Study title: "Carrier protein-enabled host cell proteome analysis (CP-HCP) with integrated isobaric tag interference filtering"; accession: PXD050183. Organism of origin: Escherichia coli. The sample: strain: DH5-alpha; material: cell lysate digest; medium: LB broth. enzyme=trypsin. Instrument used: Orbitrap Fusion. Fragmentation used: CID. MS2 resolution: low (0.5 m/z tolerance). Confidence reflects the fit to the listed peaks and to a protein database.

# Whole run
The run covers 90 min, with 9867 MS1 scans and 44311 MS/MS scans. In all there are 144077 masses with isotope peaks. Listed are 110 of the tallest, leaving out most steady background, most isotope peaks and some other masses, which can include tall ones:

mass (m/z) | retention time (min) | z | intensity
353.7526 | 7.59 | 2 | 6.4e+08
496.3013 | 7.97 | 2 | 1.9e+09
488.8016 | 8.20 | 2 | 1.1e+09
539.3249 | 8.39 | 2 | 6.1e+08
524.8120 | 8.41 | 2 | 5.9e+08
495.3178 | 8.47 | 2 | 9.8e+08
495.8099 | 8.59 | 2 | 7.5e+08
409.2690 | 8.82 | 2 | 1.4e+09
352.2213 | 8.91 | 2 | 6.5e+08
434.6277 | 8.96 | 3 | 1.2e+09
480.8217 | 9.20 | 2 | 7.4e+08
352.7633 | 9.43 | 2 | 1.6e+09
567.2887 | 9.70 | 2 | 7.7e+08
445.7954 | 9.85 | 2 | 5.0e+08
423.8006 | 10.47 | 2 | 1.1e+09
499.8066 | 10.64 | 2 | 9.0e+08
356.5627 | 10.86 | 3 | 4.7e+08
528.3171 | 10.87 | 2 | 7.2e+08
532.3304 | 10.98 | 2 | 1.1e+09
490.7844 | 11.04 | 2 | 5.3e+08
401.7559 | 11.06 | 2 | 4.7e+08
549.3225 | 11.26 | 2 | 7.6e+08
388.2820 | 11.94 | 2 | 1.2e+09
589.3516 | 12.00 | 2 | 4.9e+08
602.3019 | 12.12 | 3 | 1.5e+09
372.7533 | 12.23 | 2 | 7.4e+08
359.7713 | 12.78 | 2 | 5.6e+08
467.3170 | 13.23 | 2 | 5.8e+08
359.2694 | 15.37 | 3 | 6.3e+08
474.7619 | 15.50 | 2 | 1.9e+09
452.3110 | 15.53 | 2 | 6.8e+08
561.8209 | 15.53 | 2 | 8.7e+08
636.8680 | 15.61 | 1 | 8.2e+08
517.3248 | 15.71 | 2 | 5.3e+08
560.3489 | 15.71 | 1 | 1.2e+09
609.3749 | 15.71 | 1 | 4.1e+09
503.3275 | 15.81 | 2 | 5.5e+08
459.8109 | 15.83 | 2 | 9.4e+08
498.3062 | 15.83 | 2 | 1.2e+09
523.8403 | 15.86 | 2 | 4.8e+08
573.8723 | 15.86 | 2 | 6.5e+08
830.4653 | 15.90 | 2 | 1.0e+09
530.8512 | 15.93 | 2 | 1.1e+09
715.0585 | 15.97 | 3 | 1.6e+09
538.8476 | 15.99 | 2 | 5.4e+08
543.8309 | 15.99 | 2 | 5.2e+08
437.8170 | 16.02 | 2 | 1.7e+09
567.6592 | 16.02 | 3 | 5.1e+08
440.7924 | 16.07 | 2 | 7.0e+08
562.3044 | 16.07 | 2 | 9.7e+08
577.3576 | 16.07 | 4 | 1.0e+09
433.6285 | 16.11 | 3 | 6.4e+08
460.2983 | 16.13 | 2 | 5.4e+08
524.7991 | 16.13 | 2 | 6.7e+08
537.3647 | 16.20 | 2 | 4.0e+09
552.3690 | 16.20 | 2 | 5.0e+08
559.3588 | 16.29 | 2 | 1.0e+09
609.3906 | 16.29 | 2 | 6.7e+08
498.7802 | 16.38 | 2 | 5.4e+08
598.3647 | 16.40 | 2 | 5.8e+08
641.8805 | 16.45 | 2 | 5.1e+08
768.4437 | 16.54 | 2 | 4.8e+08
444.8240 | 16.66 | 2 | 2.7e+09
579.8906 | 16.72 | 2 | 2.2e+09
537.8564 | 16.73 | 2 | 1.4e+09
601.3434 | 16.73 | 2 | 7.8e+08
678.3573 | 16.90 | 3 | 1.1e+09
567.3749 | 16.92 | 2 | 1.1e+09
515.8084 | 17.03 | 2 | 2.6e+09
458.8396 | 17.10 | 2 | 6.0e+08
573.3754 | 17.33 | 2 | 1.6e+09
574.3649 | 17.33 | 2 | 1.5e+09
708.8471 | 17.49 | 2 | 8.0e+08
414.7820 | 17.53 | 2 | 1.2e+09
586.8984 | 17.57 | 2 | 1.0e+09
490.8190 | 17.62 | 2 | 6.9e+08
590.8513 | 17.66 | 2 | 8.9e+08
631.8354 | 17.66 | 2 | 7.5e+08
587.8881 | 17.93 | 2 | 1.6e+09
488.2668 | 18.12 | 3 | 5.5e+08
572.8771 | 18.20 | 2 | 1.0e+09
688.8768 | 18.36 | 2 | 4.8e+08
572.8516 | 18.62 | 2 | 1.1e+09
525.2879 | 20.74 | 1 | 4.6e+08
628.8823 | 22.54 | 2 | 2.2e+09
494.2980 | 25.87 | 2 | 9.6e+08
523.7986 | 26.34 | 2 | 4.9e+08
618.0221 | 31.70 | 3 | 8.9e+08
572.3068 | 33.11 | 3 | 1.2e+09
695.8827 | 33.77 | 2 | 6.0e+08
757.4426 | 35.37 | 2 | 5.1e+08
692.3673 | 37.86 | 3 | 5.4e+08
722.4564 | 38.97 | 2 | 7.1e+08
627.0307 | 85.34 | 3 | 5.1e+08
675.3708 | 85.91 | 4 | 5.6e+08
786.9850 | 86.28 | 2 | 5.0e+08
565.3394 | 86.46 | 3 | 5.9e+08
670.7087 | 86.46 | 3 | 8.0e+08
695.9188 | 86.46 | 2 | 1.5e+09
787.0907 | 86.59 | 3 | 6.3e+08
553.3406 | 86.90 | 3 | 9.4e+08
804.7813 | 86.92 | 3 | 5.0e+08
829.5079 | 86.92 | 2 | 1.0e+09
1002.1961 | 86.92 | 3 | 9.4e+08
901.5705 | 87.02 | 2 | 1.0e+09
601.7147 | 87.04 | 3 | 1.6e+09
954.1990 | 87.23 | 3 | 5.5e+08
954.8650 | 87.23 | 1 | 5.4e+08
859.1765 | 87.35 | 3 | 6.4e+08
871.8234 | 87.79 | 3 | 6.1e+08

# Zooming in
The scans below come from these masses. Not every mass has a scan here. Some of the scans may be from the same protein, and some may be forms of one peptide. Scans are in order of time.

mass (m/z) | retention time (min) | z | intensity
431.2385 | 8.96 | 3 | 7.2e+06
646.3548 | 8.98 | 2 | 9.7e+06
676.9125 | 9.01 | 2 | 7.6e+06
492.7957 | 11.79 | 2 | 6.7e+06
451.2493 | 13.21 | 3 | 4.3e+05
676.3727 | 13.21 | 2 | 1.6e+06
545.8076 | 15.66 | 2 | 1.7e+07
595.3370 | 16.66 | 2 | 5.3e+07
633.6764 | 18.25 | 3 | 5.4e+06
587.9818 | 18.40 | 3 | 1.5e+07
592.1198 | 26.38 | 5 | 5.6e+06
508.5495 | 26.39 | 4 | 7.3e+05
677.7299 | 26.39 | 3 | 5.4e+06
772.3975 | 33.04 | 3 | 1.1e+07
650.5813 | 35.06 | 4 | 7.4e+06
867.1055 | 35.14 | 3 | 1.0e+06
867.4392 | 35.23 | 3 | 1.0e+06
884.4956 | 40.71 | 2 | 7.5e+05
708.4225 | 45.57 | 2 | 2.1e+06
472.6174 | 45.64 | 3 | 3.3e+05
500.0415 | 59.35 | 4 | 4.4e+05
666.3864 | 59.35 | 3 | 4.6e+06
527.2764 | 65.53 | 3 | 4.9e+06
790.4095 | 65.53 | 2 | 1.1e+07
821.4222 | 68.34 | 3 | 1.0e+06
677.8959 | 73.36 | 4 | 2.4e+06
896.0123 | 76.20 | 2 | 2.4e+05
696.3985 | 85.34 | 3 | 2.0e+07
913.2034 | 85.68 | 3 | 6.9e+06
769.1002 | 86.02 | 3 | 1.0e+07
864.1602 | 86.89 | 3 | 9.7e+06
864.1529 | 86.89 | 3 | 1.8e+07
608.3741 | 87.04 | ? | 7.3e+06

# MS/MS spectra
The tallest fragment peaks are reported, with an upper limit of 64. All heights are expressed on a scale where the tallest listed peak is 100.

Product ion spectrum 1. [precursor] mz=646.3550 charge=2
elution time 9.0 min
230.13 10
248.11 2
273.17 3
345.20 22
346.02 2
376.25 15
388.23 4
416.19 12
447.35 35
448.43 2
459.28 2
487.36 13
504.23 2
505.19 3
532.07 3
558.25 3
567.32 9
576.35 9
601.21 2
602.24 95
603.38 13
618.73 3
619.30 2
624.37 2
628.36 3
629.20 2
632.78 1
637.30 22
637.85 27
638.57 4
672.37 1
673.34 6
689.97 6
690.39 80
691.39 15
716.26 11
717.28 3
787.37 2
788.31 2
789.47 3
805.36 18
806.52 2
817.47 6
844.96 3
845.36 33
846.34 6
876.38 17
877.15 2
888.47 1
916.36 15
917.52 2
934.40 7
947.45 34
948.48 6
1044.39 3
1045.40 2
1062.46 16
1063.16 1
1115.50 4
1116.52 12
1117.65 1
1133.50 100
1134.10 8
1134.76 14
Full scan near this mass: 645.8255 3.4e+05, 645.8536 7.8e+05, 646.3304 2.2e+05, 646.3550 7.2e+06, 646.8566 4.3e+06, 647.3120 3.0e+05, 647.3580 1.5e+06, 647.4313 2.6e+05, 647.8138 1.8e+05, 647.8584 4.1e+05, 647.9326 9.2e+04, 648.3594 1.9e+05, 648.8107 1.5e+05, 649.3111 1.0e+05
Plausible peptides: {"(+229.16)-DAADNEAK(+229.16)": "99%"}
Source protein: FKBP-type peptidyl-prolyl cis-trans isomerase FkpA (fkpA, P65765)
Assignments: 345.20 [b1+], 376.25 [y1+], 388.23 [a2+], 416.19 [b2+], 447.35 [y2+], 448.43 [y2+ 13C], 459.28 [a3+], 487.36 [b3+], 558.25 [y3-H2O+], 576.35 [y3+], 602.24 [b4+], 603.38 [b4+ 13C], 637.30 [p-H2O++], 672.37 [y4-H2O+], 673.34 [y4-NH3+], 690.39 [y4+], 691.39 [y4+ 13C], 716.26 [b5+], 717.28 [b5+ 13C], 787.37 [y5-H2O+], 805.36 [y5+], 806.52 [y5+ 13C], 845.36 [b6+], 846.34 [b6+ 13C], 876.38 [y6+], 916.36 [b7+], 917.52 [b7+ 13C], 947.45 [y7+], 948.48 [y7+ 13C]

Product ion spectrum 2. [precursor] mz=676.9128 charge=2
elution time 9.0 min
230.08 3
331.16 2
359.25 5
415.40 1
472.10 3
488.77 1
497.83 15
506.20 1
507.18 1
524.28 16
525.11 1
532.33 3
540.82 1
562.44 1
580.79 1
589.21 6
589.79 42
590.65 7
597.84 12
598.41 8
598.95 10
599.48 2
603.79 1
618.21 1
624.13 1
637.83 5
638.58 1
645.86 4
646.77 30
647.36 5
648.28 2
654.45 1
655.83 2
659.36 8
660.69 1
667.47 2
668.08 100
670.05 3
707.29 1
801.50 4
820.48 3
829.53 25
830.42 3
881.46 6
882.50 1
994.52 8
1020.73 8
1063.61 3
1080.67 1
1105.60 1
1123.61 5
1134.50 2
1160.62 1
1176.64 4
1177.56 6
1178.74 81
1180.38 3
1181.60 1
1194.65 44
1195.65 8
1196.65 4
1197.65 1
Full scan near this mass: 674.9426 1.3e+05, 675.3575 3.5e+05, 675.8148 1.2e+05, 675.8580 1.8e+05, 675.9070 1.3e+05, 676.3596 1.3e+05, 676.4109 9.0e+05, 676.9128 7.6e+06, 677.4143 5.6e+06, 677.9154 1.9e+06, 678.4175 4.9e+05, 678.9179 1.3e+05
Plausible peptides: {"(+229.16)-ELK(+229.16)PHDR": "95%"}
Source protein: Aerobic respiration control protein ArcA (arcA, P0A9Q3)
Assignments: 331.16 [a1+], 359.25 [b1+], 497.83 [y6++], 524.28 [y4+], 525.11 [y4+ 13C], 532.33 [b5++], 589.79 [b6++], 668.08 [p-H2O++], 801.50 [a3+], 829.53 [b3+], 830.42 [b3+ 13C], 881.46 [y5+], 882.50 [y5+ 13C], 994.52 [y6+], 1063.61 [b5+], 1178.74 [b6+]

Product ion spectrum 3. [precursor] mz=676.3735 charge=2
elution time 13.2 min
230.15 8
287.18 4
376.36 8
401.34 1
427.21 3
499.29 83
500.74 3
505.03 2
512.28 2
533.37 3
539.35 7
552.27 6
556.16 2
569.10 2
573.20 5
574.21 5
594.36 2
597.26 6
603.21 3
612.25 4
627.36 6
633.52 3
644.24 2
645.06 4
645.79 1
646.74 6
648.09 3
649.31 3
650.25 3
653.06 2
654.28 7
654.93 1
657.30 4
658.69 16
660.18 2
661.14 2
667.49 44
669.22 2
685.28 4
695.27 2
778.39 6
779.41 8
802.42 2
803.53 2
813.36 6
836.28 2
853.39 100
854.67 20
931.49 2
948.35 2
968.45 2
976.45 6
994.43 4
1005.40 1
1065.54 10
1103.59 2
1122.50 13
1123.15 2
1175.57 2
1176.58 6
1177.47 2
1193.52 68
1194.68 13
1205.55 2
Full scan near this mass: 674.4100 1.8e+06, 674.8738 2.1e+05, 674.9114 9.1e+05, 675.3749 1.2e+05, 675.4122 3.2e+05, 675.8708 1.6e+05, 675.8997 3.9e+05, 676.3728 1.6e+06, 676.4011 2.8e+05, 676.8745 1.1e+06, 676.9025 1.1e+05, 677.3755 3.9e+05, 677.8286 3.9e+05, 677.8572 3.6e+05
Plausible peptides: {"(+229.16)-GPDGEQYK(+229.16)": "99%"}
Source protein: Aerobic respiration control protein ArcA (arcA, P0A9Q3)
Assignments: 287.18 [b1+], 376.36 [y1+], 427.21 [y5++], 499.29 [b3+], 533.37 [y7++], 539.35 [y2+], 556.16 [b4+], 649.31 [y3-H2O+], 657.30 [a5+], 685.28 [b5+], 778.39 [y4-H2O+], 779.41 [y4-NH3+], 813.36 [b6+], 853.39 [y5+], 968.45 [y6+], 976.45 [b7+], 1065.54 [y7+]

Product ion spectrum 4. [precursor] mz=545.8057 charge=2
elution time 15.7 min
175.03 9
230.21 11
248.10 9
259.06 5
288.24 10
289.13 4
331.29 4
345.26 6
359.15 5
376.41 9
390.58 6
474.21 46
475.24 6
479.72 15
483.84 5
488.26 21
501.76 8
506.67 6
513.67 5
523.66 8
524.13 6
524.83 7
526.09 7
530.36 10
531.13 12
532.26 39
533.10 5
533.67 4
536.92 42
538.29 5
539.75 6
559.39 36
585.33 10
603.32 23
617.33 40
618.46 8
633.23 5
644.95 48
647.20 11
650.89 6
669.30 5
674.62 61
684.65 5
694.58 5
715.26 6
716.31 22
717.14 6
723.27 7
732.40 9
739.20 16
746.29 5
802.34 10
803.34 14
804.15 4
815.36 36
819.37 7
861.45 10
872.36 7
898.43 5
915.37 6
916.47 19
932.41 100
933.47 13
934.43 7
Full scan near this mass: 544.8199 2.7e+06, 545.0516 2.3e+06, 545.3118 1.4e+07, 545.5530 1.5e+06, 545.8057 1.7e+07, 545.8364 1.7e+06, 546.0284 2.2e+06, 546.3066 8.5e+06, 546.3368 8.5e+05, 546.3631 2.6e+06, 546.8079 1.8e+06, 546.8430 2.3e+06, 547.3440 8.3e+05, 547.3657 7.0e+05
Plausible peptides: {"(+229.16)-EDELVTR": "99%"}
Source protein: Aerobic respiration control protein ArcA (arcA, P0A9Q3)
Assignments: 175.03 [y1+], 259.06 [y2-NH3+], 331.29 [a1+], 359.15 [b1+], 474.21 [b2+], 475.24 [b2+ 13C], 488.26 [y4+], 536.92 [p-H2O++], 585.33 [b3-H2O+], 603.32 [b3+], 617.33 [y5+], 618.46 [y5+ 13C], 715.26 [y6-NH3+], 716.31 [b4+], 717.14 [b4+ 13C], 732.40 [y6+], 815.36 [b5+], 898.43 [b6-H2O+], 916.47 [b6+]

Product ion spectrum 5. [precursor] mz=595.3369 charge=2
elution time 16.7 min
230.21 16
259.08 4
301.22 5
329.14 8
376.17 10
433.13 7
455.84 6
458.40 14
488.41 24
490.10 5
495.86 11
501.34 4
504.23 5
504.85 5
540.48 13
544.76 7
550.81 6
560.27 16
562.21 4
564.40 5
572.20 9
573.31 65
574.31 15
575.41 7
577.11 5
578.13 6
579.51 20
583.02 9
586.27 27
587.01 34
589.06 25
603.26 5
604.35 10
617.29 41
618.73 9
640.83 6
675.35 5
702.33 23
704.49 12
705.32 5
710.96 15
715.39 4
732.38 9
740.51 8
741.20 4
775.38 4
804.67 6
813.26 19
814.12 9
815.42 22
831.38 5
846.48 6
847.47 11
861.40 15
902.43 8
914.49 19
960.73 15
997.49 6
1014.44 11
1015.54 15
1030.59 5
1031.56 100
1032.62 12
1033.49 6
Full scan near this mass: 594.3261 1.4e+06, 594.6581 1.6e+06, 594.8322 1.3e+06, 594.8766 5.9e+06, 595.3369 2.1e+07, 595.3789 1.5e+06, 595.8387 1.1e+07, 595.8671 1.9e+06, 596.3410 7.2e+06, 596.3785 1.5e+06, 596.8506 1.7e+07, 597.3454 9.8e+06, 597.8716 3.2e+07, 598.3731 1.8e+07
Compared with scan 4, this peptide measures about 99.06 Da heavier. The peaks in common include scan 4's y4+, y5+ and y6+. Moved by the same mass: scan 4's b1+ to 458.40 (b2+ here), b2+ to 573.31 (b3+ here), b3+ to 702.33 (b4+ here), b4+ to 815.42 (b5+ here), b5+ to 914.49 (b6+ here).
Plausible peptides: {"(+229.16)-VEDELVTR": "99%"}
Source protein: Aerobic respiration control protein ArcA (arcA, P0A9Q3)
Assignments: 259.08 [y2-NH3+], 301.22 [a1+], 329.14 [b1+], 458.40 [b2+], 488.41 [y4+], 573.31 [b3+], 574.31 [b3+ 13C], 586.27 [p-H2O++], 617.29 [y5+], 702.33 [b4+], 715.39 [y6-NH3+], 732.38 [y6+], 815.42 [b5+], 861.40 [y7+], 914.49 [b6+], 997.49 [b7-H2O+], 1015.54 [b7+]

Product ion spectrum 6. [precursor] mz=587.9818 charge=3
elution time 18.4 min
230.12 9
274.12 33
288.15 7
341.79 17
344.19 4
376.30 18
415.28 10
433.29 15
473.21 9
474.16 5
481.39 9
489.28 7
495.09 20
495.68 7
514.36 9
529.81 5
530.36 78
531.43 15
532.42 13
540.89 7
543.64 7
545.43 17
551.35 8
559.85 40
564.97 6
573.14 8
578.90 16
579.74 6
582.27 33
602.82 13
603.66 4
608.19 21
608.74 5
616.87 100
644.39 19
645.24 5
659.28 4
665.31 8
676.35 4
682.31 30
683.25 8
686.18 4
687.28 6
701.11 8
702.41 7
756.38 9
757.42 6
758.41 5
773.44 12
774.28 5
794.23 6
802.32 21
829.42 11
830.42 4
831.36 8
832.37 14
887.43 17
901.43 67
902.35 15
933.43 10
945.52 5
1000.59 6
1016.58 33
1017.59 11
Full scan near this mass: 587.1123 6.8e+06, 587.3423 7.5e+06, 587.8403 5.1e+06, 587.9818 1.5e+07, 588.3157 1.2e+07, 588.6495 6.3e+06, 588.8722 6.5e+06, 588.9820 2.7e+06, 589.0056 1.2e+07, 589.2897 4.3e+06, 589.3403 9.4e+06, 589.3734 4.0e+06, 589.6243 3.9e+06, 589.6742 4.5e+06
Plausible peptides: {"(+229.16)-AMLHFC(+57.02)ENPGK(+229.16)": "99%"}
Source protein: Aerobic respiration control protein ArcA (arcA, P0A9Q3)
Assignments: 341.79 [b4++], 376.30 [y1+], 415.28 [b5++ or y2-H2O+], 433.29 [y2+], 530.36 [y3+], 531.43 [y3+ 13C], 540.89 [y7++], 545.43 [b3+], 559.85 [b7++], 582.27 [p-H2O+++], 616.87 [b8++], 644.39 [y4+], 645.24 [y4+ 13C], 665.31 [b9++], 682.31 [b4+], 683.25 [b4+ 13C], 756.38 [y5-NH3+], 757.42 [y5-NH3+ 13C], 773.44 [y5+], 774.28 [y5+ 13C], 829.42 [b5+], 830.42 [b5+ 13C], 933.43 [y6+]

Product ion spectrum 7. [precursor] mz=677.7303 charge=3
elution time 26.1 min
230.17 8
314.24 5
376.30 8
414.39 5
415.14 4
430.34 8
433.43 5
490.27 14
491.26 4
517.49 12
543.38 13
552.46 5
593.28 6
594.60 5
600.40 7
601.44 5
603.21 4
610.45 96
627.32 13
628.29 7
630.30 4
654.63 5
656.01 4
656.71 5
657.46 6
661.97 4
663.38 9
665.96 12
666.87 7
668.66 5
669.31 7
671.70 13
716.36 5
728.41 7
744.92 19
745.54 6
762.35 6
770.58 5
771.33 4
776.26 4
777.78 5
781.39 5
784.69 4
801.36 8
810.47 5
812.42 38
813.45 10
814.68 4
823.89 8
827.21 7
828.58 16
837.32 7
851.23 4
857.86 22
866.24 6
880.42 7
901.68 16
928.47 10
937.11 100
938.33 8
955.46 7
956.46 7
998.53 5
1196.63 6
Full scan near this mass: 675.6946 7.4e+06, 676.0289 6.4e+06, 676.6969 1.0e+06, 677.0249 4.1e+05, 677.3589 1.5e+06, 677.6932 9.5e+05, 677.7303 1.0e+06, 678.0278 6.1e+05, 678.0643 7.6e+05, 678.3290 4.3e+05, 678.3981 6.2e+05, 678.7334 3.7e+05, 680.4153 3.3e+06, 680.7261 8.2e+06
Plausible peptides: {"(+229.16)-SLIGPDGEQYK(+229.16)LPR": "99%"}
Source protein: Aerobic respiration control protein ArcA (arcA, P0A9Q3)
Assignments: 430.34 [b2+], 517.49 [y6++], 543.38 [b3+], 600.40 [b4+], 610.45 [y8++], 671.70 [p-H2O+++], 716.36 [y10++], 744.92 [y11++], 801.36 [y12++], 812.42 [b6+], 813.45 [b6+ 13C], 823.89 [b11++], 857.86 [y13++], 998.53 [b8+]

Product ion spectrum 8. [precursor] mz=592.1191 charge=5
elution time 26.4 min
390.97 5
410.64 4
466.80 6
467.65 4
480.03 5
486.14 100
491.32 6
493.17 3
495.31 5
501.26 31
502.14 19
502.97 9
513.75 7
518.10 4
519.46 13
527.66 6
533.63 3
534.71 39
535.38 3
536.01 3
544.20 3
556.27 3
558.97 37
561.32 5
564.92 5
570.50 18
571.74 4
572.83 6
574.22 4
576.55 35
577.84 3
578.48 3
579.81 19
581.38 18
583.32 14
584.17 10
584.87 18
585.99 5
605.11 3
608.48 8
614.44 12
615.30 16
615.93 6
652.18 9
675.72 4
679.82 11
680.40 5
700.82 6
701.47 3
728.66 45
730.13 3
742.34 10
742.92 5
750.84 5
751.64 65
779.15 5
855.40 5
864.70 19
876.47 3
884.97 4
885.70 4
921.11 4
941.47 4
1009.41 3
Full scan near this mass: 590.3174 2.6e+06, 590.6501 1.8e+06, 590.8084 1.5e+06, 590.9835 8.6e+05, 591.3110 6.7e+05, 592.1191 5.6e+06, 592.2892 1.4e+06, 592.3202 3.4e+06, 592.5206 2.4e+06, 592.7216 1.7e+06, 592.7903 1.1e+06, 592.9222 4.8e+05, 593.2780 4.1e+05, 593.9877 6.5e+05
Plausible peptides: {"(+229.16)-K(+229.16)HFESTPDTPEIIATIHGEGYR": "99%"}
Source protein: Aerobic respiration control protein ArcA (arcA, P0A9Q3)
Assignments: 486.14 [y13+++], 501.26 [b4++], 558.97 [y10++], 581.38 [y5+], 614.44 [b12+++], 615.30 [y11++], 652.18 [b13+++], 679.82 [y12++], 728.66 [y13++], 751.64 [b9++], 864.70 [b11++], 884.97 [y16++]

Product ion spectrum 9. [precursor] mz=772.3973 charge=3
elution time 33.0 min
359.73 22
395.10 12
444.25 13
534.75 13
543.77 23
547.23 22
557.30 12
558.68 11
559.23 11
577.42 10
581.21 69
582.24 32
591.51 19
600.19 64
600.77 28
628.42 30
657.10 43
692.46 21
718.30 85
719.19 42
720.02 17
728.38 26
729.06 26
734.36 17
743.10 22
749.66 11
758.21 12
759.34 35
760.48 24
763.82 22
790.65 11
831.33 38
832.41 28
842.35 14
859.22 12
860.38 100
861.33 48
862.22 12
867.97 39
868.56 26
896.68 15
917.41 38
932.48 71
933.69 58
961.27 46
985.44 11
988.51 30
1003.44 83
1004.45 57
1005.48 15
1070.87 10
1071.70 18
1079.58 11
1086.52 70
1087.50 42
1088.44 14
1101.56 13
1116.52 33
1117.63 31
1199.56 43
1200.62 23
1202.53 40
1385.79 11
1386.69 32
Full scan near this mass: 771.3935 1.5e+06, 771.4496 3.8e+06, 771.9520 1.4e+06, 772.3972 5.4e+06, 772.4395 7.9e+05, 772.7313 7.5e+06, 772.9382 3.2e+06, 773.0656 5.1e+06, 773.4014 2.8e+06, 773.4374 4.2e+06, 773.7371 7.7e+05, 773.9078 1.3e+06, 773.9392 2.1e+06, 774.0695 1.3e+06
Against scan 8, the neutral mass is about 641.39 Da lighter. Shared peaks include that scan's y5+, y10++ and y13++. Shifted by that mass, divided by the ion's charge: scan 8's b11++ to 543.77 (b8++ here).
Plausible peptides: {"(+229.16)-ESTPDTPEIIATIHGEGYR": "99%"}
Source protein: Aerobic respiration control protein ArcA (arcA, P0A9Q3)
Assignments: 359.73 [y6++], 395.10 [y3+], 543.77 [b8++], 547.23 [b3+], 558.68 [y10++], 581.21 [y5+], 582.24 [y5+ 13C], 591.51 [b9-H2O++], 600.19 [b9++], 657.10 [b10++], 692.46 [b11++], 718.30 [y6+], 719.19 [y6+ 13C], 728.38 [y13++], 743.10 [b12++], 759.34 [b5+], 831.33 [y7+], 842.35 [b6-H2O+], 860.38 [b6+], 861.33 [b6+ 13C], 867.97 [b14++], 896.68 [b15++], 932.48 [y8+], 961.27 [b16++], 985.44 [y9-H2O+], 1003.44 [y9+], 1004.45 [y9+ 13C], 1070.87 [b18++], 1086.52 [b8+], 1087.50 [b8+ 13C], 1116.52 [y10+], 1199.56 [b9+], 1200.62 [b9+ 13C]

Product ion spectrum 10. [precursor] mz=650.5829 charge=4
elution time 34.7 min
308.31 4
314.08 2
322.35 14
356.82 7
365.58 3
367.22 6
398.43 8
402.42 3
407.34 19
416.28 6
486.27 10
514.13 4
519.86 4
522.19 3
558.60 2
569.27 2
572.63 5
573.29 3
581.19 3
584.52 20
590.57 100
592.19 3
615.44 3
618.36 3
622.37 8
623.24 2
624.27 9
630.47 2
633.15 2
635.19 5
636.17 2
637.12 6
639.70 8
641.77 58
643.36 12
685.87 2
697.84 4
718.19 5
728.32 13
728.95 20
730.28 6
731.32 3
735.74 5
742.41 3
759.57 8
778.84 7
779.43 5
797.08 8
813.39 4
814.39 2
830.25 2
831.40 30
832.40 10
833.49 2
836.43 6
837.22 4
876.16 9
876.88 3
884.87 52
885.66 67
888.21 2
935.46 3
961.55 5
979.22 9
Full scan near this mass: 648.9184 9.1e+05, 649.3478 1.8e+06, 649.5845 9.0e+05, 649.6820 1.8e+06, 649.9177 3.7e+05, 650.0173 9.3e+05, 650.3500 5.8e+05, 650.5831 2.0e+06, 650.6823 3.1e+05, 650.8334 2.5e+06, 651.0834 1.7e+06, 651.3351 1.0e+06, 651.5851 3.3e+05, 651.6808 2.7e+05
Relative to scan 9, the neutral mass is about 284.13 Da heavier. Recurring here: scan 9's y5+, y6+ and y13++. Moved by the same mass, divided by the ion's charge: scan 9's b9++ to 742.41 (b11++ here).
Plausible peptides: {"(+229.16)-HFESTPDTPEIIATIHGEGYR": "99%"}
Source protein: Aerobic respiration control protein ArcA (arcA, P0A9Q3)
Assignments: 322.35 [b3++], 367.22 [b1+], 407.34 [b5-H2O++ or y7-H2O++], 486.27 [a2+ or y13+++], 581.19 [y5+], 590.57 [y16+++], 624.27 [y17+++], 643.36 [b3+], 718.19 [y6+], 728.32 [y13++], 730.28 [b4+], 731.32 [b4+ 13C], 742.41 [b11++], 831.40 [y7+ or b5+], 836.43 [y15++], 876.16 [b14-H2O++ or y16-H2O++], 884.87 [y16++ or b14++], 935.46 [y17++], 979.22 [y18++]

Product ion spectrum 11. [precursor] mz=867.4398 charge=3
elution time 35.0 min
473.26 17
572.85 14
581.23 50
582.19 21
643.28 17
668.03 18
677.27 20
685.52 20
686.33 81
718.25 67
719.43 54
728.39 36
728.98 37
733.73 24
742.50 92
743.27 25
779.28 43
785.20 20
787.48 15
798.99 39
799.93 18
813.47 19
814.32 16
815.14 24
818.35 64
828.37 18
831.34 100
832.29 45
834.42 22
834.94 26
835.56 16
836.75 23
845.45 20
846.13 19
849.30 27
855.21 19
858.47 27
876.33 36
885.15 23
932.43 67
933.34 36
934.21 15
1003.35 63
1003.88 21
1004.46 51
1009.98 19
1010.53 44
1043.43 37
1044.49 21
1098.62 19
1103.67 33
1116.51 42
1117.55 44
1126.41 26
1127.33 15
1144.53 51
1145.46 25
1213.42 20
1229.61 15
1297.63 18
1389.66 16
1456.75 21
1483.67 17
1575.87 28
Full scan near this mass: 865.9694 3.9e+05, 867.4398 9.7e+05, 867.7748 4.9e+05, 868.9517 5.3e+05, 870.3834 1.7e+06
Plausible peptides: {"(+229.16)-HFESTPDTPEIIATIHGEGYR isolated at M+1": "99%"}
Source protein: Aerobic respiration control protein ArcA (arcA, P0A9Q3)
Assignments: 572.85 [b8++], 581.23 [y5+], 582.19 [y5+ 13C], 643.28 [b3+], 718.25 [y6+], 728.39 [y13++], 742.50 [b11++], 779.28 [y14++], 798.99 [b12++], 831.34 [y7+ or b5+], 834.42 [b13++], 836.75 [y15++], 885.15 [y16++ or b14++], 932.43 [y8+], 933.34 [y8+ 13C], 1003.35 [y9+], 1009.98 [b16++], 1043.43 [b7+ or y19++], 1116.51 [y10+], 1126.41 [b8-H2O+], 1127.33 [b8-H2O+ 13C], 1144.53 [b8+], 1145.46 [b8+ 13C], 1229.61 [y11+], 1483.67 [b11+]

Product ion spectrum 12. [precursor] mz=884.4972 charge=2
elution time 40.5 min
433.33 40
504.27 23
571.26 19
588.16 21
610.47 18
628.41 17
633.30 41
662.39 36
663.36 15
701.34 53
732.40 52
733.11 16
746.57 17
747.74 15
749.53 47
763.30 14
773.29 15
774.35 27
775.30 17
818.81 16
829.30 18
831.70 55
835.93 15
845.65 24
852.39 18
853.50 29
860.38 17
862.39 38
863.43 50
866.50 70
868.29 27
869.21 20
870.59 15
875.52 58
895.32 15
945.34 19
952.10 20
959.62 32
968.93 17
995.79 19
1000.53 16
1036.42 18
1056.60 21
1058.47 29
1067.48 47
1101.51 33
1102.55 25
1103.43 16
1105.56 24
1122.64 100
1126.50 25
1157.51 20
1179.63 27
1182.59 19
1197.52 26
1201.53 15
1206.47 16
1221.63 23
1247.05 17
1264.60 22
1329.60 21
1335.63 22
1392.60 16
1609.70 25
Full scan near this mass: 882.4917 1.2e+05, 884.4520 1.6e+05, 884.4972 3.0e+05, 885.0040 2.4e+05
Plausible peptides: {"TSSTGLVYQVVEAGK(+229.16)": "99%"}
Source protein: FKBP-type peptidyl-prolyl cis-trans isomerase FkpA (fkpA, P65765)
Assignments: 433.33 [y2+], 504.27 [y3+], 628.41 [b7-H2O+], 633.30 [y4+], 732.40 [y5+], 831.70 [y6+], 875.52 [p-H2O++], 959.62 [y7+], 1036.42 [b10+], 1122.64 [y8+], 1221.63 [y9+], 1264.60 [b12+], 1335.63 [b13+], 1392.60 [b14+]

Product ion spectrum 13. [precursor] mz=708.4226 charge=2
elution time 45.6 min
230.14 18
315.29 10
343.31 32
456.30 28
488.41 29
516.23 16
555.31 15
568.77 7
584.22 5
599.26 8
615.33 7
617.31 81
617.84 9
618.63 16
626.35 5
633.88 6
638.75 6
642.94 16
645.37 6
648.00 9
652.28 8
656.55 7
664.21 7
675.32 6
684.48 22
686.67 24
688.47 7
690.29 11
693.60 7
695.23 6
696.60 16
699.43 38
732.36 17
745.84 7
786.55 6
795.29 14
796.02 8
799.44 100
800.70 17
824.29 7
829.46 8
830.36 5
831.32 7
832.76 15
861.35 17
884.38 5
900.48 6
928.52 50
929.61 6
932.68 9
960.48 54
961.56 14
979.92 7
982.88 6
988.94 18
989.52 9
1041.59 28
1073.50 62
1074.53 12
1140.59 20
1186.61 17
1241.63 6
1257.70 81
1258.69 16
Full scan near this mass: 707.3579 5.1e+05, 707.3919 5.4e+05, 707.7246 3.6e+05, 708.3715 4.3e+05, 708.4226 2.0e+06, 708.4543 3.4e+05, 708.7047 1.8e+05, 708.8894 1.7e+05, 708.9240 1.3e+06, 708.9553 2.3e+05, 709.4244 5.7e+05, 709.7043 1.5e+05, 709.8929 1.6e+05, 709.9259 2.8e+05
Compared with scan 5, this peptide measures about 226.17 Da heavier. Recurring here: scan 5's y4+, y5+, y6+ and y7+. Moved by the same mass: scan 5's b1+ to 555.31 (b3+ here), b2+ to 684.48 (b4+ here), b3+ to 799.44 (b5+ here), b4+ to 928.52 (b6+ here), b5+ to 1041.59 (b7+ here).
Plausible peptides: {"(+229.16)-LIVEDELVTR": "99%"}
Source protein: Aerobic respiration control protein ArcA (arcA, P0A9Q3)
Assignments: 315.29 [a1+], 343.31 [b1+], 456.30 [b2+], 488.41 [y4+], 555.31 [b3+], 599.26 [y5-H2O+], 617.31 [y5+], 656.55 [a4+], 684.48 [b4+], 699.43 [p-H2O++], 732.36 [y6+], 799.44 [b5+], 861.35 [y7+], 900.48 [a6+], 928.52 [b6+], 929.61 [b6+ 13C], 960.48 [y8+], 961.56 [y8+ 13C], 1041.59 [b7+], 1073.50 [y9+], 1074.53 [y9+ 13C], 1140.59 [b8+], 1241.63 [b9+]

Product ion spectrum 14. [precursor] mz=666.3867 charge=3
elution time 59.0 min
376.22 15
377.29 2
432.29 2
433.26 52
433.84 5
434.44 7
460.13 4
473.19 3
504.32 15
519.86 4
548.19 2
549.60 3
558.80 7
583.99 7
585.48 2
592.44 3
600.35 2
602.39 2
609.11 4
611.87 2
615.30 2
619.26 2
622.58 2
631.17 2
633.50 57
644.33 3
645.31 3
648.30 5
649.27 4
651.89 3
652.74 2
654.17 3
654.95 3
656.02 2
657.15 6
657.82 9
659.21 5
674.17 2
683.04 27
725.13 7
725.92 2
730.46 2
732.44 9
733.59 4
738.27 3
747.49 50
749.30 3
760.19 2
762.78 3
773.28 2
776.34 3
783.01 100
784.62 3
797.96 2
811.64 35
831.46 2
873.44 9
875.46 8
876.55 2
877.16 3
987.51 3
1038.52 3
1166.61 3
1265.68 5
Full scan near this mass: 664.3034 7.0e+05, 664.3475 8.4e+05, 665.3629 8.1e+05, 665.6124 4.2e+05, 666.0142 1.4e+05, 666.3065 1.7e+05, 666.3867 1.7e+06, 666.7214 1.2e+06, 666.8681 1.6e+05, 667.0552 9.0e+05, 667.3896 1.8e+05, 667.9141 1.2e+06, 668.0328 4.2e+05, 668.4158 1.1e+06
Compared with scan 12, the neutral mass is about 229.16 Da heavier. Shared peaks include scan 12's y2+, y3+, y5+ and y6+. Moved by the same mass: scan 12's b10+ to 1265.68.
Plausible peptides: {"(+229.16)-TSSTGLVYQVVEAGK(+229.16)": "99%"}
Source protein: FKBP-type peptidyl-prolyl cis-trans isomerase FkpA (fkpA, P65765)
Assignments: 376.22 [y1+], 377.29 [y1+ 13C], 433.26 [y2+], 504.32 [y3+], 519.86 [b8++], 633.50 [b10++ or y4+], 683.04 [b11++], 732.44 [y5+], 733.59 [y5+ 13C], 776.34 [b6+], 783.01 [b13++], 811.64 [b14++], 831.46 [y6+], 875.46 [b7+], 876.55 [b7+ 13C], 1038.52 [b8+], 1166.61 [b9+], 1265.68 [b10+]

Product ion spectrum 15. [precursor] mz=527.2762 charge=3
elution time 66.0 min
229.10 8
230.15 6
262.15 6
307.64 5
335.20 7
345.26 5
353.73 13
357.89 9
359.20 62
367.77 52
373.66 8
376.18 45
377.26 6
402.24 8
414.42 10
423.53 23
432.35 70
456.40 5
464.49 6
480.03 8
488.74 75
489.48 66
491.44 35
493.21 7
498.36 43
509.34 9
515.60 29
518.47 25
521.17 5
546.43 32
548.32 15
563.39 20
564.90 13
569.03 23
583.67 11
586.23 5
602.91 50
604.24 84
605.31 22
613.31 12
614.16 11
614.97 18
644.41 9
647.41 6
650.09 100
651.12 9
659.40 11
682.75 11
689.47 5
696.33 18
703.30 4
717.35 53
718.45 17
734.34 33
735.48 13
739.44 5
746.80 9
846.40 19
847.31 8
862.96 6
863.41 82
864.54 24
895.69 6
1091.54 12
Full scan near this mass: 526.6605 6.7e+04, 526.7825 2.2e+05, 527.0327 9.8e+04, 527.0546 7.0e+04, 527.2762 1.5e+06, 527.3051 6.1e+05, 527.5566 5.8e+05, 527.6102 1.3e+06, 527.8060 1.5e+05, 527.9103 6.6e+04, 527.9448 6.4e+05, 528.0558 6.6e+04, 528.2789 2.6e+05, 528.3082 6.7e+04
Plausible peptides: {"(+229.16)-FNGWELDINSR": "99%"}
Source protein: Aerobic respiration control protein ArcA (arcA, P0A9Q3)
Assignments: 262.15 [y2+], 359.20 [y6++], 376.18 [y3+], 377.26 [b1+], 432.35 [b5++], 488.74 [b6++], 546.43 [b7++], 548.32 [b3+], 586.23 [y5-H2O+], 602.91 [b8++], 604.24 [y5+], 605.31 [y5+ 13C], 703.30 [b10++], 717.35 [y6+], 718.45 [y6+ 13C], 734.34 [b4+], 735.48 [b4+ 13C], 846.40 [y7+], 847.31 [y7+ 13C], 863.41 [b5+], 864.54 [b5+ 13C], 1091.54 [b7+]

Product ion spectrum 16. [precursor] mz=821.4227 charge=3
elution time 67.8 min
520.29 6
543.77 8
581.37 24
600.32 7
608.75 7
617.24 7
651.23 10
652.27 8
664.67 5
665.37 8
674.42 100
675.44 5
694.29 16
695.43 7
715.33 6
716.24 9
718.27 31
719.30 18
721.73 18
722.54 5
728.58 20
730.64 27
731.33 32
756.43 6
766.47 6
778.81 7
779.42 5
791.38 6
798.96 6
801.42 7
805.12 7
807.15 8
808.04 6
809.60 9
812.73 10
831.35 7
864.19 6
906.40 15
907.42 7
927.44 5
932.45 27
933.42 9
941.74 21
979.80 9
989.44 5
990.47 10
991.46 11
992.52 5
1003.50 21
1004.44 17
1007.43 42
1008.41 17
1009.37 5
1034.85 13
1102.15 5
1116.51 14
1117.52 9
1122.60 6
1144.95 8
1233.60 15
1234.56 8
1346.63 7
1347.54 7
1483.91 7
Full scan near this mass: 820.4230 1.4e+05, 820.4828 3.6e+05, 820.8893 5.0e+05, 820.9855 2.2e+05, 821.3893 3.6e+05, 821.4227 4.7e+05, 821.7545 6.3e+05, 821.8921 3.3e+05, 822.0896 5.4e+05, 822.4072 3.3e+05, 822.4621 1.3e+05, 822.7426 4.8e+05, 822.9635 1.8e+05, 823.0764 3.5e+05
Against scan 10, the neutral mass is about 137.06 Da lighter. The peaks in common include that scan's y5+, y6+ and y13++.
Plausible peptides: {"(+229.16)-FESTPDTPEIIATIHGEGYR": "99%"}
Source protein: Aerobic respiration control protein ArcA (arcA, P0A9Q3)
Assignments: 581.37 [y5+], 694.29 [b4+], 695.43 [b4+ 13C], 718.27 [y6+], 719.30 [y6+ 13C], 728.58 [y13++], 730.64 [b11++], 778.81 [y14++], 791.38 [b5+], 831.35 [y7+], 906.40 [b6+], 907.42 [b6+ 13C], 932.45 [y8+], 933.42 [y8+ 13C], 941.74 [b15++], 989.44 [b7-H2O+], 990.47 [b7-NH3+], 1003.50 [y9+], 1004.44 [y9+ 13C], 1007.43 [b7+], 1008.41 [b7+ 13C], 1116.51 [y10+], 1117.52 [y10+ 13C], 1233.60 [b9+], 1234.56 [b9+ 13C], 1346.63 [b10+], 1347.54 [b10+ 13C]

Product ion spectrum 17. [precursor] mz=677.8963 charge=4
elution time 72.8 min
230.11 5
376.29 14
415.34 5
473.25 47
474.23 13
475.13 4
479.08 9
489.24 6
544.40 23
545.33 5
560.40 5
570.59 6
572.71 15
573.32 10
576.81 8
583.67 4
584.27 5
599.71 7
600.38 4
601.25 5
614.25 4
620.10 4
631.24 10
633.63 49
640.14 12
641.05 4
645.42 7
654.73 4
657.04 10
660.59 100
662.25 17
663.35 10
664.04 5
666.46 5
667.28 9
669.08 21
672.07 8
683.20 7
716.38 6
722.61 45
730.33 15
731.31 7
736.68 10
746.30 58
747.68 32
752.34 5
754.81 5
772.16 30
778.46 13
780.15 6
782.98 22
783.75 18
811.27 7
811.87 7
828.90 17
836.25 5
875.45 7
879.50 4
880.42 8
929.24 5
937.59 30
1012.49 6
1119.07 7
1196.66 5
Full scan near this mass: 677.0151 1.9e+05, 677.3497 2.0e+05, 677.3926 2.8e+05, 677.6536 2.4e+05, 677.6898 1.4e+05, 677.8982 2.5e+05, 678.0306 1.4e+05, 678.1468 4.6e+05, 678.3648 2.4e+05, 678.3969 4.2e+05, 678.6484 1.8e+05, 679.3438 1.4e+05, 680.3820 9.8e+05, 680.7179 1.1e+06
Relative to scan 14, the neutral mass is about 711.42 Da heavier. Shared peaks include that scan's b7+, b13++ and y1+.
Plausible peptides: {"(+229.16)-TSSTGLVYQVVEAGK(+229.16)GEAPK(+229.16)": "99%"}
Source protein: FKBP-type peptidyl-prolyl cis-trans isomerase FkpA (fkpA, P65765)
Assignments: 376.29 [y1+], 473.25 [y2+], 474.23 [y2+ 13C], 544.40 [y3+], 545.33 [y3+ 13C], 573.32 [y7++], 633.63 [b10++], 722.61 [y10++], 730.33 [y5+], 731.31 [y5+ 13C], 747.68 [b12++], 772.16 [y11++], 782.98 [b13++], 875.45 [b7+]

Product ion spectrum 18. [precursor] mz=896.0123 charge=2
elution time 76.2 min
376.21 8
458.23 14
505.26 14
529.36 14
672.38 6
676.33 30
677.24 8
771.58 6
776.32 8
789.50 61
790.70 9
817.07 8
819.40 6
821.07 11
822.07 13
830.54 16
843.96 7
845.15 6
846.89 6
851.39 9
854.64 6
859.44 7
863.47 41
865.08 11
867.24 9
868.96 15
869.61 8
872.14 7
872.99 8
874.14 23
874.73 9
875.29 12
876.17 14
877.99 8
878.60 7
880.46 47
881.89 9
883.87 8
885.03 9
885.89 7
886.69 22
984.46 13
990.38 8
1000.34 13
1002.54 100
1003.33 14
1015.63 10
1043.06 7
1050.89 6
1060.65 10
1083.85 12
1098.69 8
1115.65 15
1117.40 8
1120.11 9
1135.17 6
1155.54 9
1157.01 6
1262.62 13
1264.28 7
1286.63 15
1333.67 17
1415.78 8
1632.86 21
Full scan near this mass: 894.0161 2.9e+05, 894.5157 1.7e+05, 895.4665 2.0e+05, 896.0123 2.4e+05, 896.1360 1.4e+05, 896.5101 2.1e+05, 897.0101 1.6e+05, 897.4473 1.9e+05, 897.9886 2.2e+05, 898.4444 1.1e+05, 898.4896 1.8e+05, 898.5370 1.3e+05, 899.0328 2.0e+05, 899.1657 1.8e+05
Plausible peptides: {"(+229.16)-DIAFLPEGVDEK(+229.16)": "99%"}
Source protein: Toxin-antitoxin biofilm protein TabA (tabA, P0AF96)
Assignments: 376.21 [y1+], 458.23 [b2+], 505.26 [y2+], 529.36 [b3+], 676.33 [b4+], 677.24 [b4+ 13C], 771.58 [b5-H2O+], 776.32 [y5+], 789.50 [b5+], 790.70 [b5+ 13C], 984.46 [y7-H2O+], 1002.54 [y7+], 1015.63 [b7+], 1115.65 [y8+], 1262.62 [y9+], 1286.63 [b10+], 1333.67 [y10+], 1415.78 [b11+]

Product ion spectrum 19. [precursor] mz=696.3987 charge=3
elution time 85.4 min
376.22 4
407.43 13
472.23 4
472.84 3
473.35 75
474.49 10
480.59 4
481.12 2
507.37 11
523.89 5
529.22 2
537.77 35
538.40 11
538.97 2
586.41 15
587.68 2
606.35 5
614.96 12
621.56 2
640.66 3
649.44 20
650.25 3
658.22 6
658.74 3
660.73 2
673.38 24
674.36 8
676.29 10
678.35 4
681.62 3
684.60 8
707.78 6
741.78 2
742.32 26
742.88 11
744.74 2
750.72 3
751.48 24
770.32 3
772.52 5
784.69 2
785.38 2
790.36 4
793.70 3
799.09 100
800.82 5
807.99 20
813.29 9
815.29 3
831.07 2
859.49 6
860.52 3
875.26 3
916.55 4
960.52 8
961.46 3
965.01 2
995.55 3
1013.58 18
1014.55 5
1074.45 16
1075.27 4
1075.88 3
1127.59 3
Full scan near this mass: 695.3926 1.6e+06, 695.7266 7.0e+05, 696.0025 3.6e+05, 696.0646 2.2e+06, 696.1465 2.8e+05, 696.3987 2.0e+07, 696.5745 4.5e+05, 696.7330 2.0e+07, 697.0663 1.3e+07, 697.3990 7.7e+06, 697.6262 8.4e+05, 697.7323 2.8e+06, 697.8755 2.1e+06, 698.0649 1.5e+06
Plausible peptides: {"(+229.16)-GEIFHFNPGSVSIPK(+229.16)": "99%"}
Source protein: Phosphodiesterase YfcE (yfcE, P67097)
Assignments: 376.22 [y1+], 407.43 [b5++], 473.35 [y2+], 474.49 [y2+ 13C], 507.37 [y8++], 529.22 [b3+], 537.77 [b7++], 586.41 [y3+], 614.96 [b9++], 649.44 [b10-H2O++], 673.38 [y4+], 674.36 [y4+ 13C], 676.29 [b4+], 707.78 [b11++], 742.32 [b12-H2O++], 751.48 [b12++], 772.52 [y5+], 799.09 [b13-H2O++], 807.99 [b13++], 813.29 [b5+], 859.49 [y6+], 860.52 [y6+ 13C], 916.55 [y7+], 960.52 [b6+], 961.46 [b6+ 13C], 995.55 [y8-H2O+], 1013.58 [y8+], 1014.55 [y8+ 13C], 1074.45 [b7+], 1075.27 [b7+ 13C], 1127.59 [y9+]

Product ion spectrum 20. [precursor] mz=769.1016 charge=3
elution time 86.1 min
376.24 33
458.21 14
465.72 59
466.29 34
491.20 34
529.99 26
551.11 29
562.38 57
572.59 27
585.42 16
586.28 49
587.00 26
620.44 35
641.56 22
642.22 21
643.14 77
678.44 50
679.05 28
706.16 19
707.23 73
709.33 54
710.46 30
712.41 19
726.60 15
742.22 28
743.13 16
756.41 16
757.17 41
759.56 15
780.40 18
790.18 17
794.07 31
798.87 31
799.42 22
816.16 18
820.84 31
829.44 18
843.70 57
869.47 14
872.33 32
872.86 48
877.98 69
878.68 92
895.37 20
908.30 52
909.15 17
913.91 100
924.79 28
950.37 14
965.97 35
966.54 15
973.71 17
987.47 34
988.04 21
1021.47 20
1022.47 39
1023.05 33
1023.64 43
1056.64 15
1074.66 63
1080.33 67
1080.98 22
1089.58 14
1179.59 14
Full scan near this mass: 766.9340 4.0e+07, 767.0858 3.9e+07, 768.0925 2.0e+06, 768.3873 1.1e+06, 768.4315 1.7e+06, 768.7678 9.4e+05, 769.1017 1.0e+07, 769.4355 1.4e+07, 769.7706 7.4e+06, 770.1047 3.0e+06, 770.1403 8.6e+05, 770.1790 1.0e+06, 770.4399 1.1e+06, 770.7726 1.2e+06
Plausible peptides: {"LDK(+229.16)DQLIAGVQDAFADK(+229.16)": "99%"}
Source protein: FKBP-type peptidyl-prolyl cis-trans isomerase FkpA (fkpA, P65765)
Assignments: 376.24 [y1+], 491.20 [y2+], 586.28 [b3+], 706.16 [b11++], 709.33 [y4+], 710.46 [y4+ 13C], 780.40 [y5+], 798.87 [b13++], 829.44 [b5+], 872.86 [b14++], 895.37 [y6+], 908.30 [b15++], 965.97 [b16++], 1023.64 [y7+], 1179.59 [y9+]

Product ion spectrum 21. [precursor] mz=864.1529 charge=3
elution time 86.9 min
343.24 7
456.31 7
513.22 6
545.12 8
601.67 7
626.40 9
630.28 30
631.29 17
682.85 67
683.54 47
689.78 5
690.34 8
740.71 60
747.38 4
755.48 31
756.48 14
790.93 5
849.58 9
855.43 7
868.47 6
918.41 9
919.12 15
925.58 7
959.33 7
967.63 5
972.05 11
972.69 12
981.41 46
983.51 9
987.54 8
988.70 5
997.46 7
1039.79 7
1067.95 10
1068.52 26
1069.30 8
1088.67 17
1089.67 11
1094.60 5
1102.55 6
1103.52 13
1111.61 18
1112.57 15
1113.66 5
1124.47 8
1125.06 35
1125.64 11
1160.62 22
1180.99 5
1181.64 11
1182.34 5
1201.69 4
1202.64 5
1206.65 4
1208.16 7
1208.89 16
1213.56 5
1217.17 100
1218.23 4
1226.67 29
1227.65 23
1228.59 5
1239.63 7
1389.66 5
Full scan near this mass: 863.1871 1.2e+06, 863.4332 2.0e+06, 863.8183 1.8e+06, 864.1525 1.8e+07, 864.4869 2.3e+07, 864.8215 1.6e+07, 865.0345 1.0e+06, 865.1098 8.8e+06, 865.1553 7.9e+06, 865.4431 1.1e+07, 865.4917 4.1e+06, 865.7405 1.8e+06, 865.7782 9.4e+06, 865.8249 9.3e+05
Plausible peptides: {"(+229.16)-ILGLEIGADDYITK(+229.16)PFNPR": "90%"}
Source protein: Aerobic respiration control protein ArcA (arcA, P0A9Q3)
Assignments: 343.24 [b1+], 456.31 [b2+], 513.22 [b3+], 545.12 [y7++], 626.40 [b4+], 630.28 [y5+], 682.85 [y9++], 740.71 [y10++], 755.48 [b5+], 756.48 [b5+ 13C], 868.47 [b6+], 918.41 [y14++], 925.58 [b7+], 972.05 [b14-H2O++], 981.41 [b14++], 983.51 [y15++], 987.54 [y6+], 988.70 [y6+ 13C], 1039.79 [y16++], 1068.52 [y17++], 1088.67 [y7+], 1089.67 [y7+ 13C], 1103.52 [b16++], 1111.61 [b9+], 1112.57 [b9+ 13C], 1125.06 [y18++], 1160.62 [b17++], 1201.69 [y8+], 1208.89 [b18++], 1226.67 [b10+], 1227.65 [b10+ 13C], 1389.66 [b11+]

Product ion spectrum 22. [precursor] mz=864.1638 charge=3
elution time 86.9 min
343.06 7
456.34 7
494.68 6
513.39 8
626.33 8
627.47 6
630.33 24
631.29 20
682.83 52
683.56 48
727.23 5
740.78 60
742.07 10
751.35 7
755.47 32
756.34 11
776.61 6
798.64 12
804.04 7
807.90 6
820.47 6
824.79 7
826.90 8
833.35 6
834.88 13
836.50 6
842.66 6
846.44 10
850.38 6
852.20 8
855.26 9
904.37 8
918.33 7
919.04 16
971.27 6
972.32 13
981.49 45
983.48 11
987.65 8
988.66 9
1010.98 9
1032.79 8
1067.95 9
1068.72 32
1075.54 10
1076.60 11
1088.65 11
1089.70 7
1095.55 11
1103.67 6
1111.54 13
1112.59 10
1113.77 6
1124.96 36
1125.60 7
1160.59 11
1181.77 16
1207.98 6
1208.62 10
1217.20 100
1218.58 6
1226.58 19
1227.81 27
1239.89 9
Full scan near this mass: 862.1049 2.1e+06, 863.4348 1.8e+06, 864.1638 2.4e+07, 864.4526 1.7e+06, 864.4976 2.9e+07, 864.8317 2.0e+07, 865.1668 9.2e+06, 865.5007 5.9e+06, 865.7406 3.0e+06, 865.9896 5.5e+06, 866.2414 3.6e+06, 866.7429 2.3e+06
The same precursor as scan 21 and at about the same time. Shared peaks include scan 21's b17++, y5+, y6+, y7+, y9++, y10++, y15++ and y18++.
Plausible peptides: {"(+229.16)-ILGLEIGADDYITK(+229.16)PFNPR": "99%"}
Source protein: Aerobic respiration control protein ArcA (arcA, P0A9Q3)
Assignments: 456.34 [b2+], 513.39 [b3+], 626.33 [b4+], 630.33 [y5+], 682.83 [y9++], 740.78 [y10++], 755.47 [b5+], 756.34 [b5+ 13C], 833.35 [y12++], 981.49 [b14++], 983.48 [y15++], 987.65 [y6+], 1067.95 [y17++], 1088.65 [y7+], 1089.70 [y7+ 13C], 1111.54 [b9+], 1112.59 [b9+ 13C], 1124.96 [y18++], 1160.59 [b17++], 1208.62 [b18++ or b10-H2O+], 1226.58 [b10+]

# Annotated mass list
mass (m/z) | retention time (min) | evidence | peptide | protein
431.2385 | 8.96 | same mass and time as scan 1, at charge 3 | (+229.16)-DAADNEAK(+229.16) | fkpA
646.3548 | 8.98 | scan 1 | (+229.16)-DAADNEAK(+229.16) | fkpA
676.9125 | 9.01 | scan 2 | (+229.16)-ELK(+229.16)PHDR | arcA
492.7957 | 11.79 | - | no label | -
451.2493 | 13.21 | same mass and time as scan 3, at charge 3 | (+229.16)-GPDGEQYK(+229.16) | arcA
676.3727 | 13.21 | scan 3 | (+229.16)-GPDGEQYK(+229.16) | arcA
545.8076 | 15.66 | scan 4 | (+229.16)-EDELVTR | arcA
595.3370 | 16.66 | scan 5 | (+229.16)-VEDELVTR | arcA
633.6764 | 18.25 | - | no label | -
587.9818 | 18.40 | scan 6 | (+229.16)-AMLHFC(+57.02)ENPGK(+229.16) | arcA
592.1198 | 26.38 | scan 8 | (+229.16)-K(+229.16)HFESTPDTPEIIATIHGEGYR | arcA
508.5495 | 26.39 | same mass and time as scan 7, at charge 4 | (+229.16)-SLIGPDGEQYK(+229.16)LPR | arcA
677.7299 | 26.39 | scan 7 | (+229.16)-SLIGPDGEQYK(+229.16)LPR | arcA
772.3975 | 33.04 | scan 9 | (+229.16)-ESTPDTPEIIATIHGEGYR | arcA
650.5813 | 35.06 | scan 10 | (+229.16)-HFESTPDTPEIIATIHGEGYR | arcA
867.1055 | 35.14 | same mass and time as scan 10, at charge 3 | (+229.16)-HFESTPDTPEIIATIHGEGYR | arcA
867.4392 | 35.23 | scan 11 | (+229.16)-HFESTPDTPEIIATIHGEGYR isolated at M+1 | arcA
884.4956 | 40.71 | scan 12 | TSSTGLVYQVVEAGK(+229.16) | fkpA
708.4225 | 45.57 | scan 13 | (+229.16)-LIVEDELVTR | arcA
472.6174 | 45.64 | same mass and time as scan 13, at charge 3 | (+229.16)-LIVEDELVTR | arcA
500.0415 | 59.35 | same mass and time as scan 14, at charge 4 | (+229.16)-TSSTGLVYQVVEAGK(+229.16) | fkpA
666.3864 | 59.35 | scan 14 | (+229.16)-TSSTGLVYQVVEAGK(+229.16) | fkpA
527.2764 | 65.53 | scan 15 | (+229.16)-FNGWELDINSR | arcA
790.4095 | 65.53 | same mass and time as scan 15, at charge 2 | (+229.16)-FNGWELDINSR | arcA
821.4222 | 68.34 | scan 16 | (+229.16)-FESTPDTPEIIATIHGEGYR | arcA
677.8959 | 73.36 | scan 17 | (+229.16)-TSSTGLVYQVVEAGK(+229.16)GEAPK(+229.16) | fkpA
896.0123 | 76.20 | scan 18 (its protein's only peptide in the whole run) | (+229.16)-DIAFLPEGVDEK(+229.16) | tabA (rests on one peptide)
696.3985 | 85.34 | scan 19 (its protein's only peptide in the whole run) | (+229.16)-GEIFHFNPGSVSIPK(+229.16) | yfcE (rests on one peptide)
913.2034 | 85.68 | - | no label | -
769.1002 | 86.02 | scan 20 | LDK(+229.16)DQLIAGVQDAFADK(+229.16) | fkpA
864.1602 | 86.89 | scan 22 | (+229.16)-ILGLEIGADDYITK(+229.16)PFNPR | arcA
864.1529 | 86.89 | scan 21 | (+229.16)-ILGLEIGADDYITK(+229.16)PFNPR | arcA
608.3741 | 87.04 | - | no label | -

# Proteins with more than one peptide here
- Scans 1, 12, 14, 17 and 20: 4 peptides of FKBP-type peptidyl-prolyl cis-trans isomerase FkpA (fkpA, P65765). These scans cover residues 74-90, 120-127 and 143-162 of its 270 residues.
- Scans 2, 3, 4, 5, 6, 7, 8, 9, 10, 11, 13, 15, 16, 21 and 22: 13 peptides of Aerobic respiration control protein ArcA (arcA, P0A9Q3). These scans cover residues 7-16, 90-108, 139-163, 168-178, 193-199 and 210-231 of its 238 residues.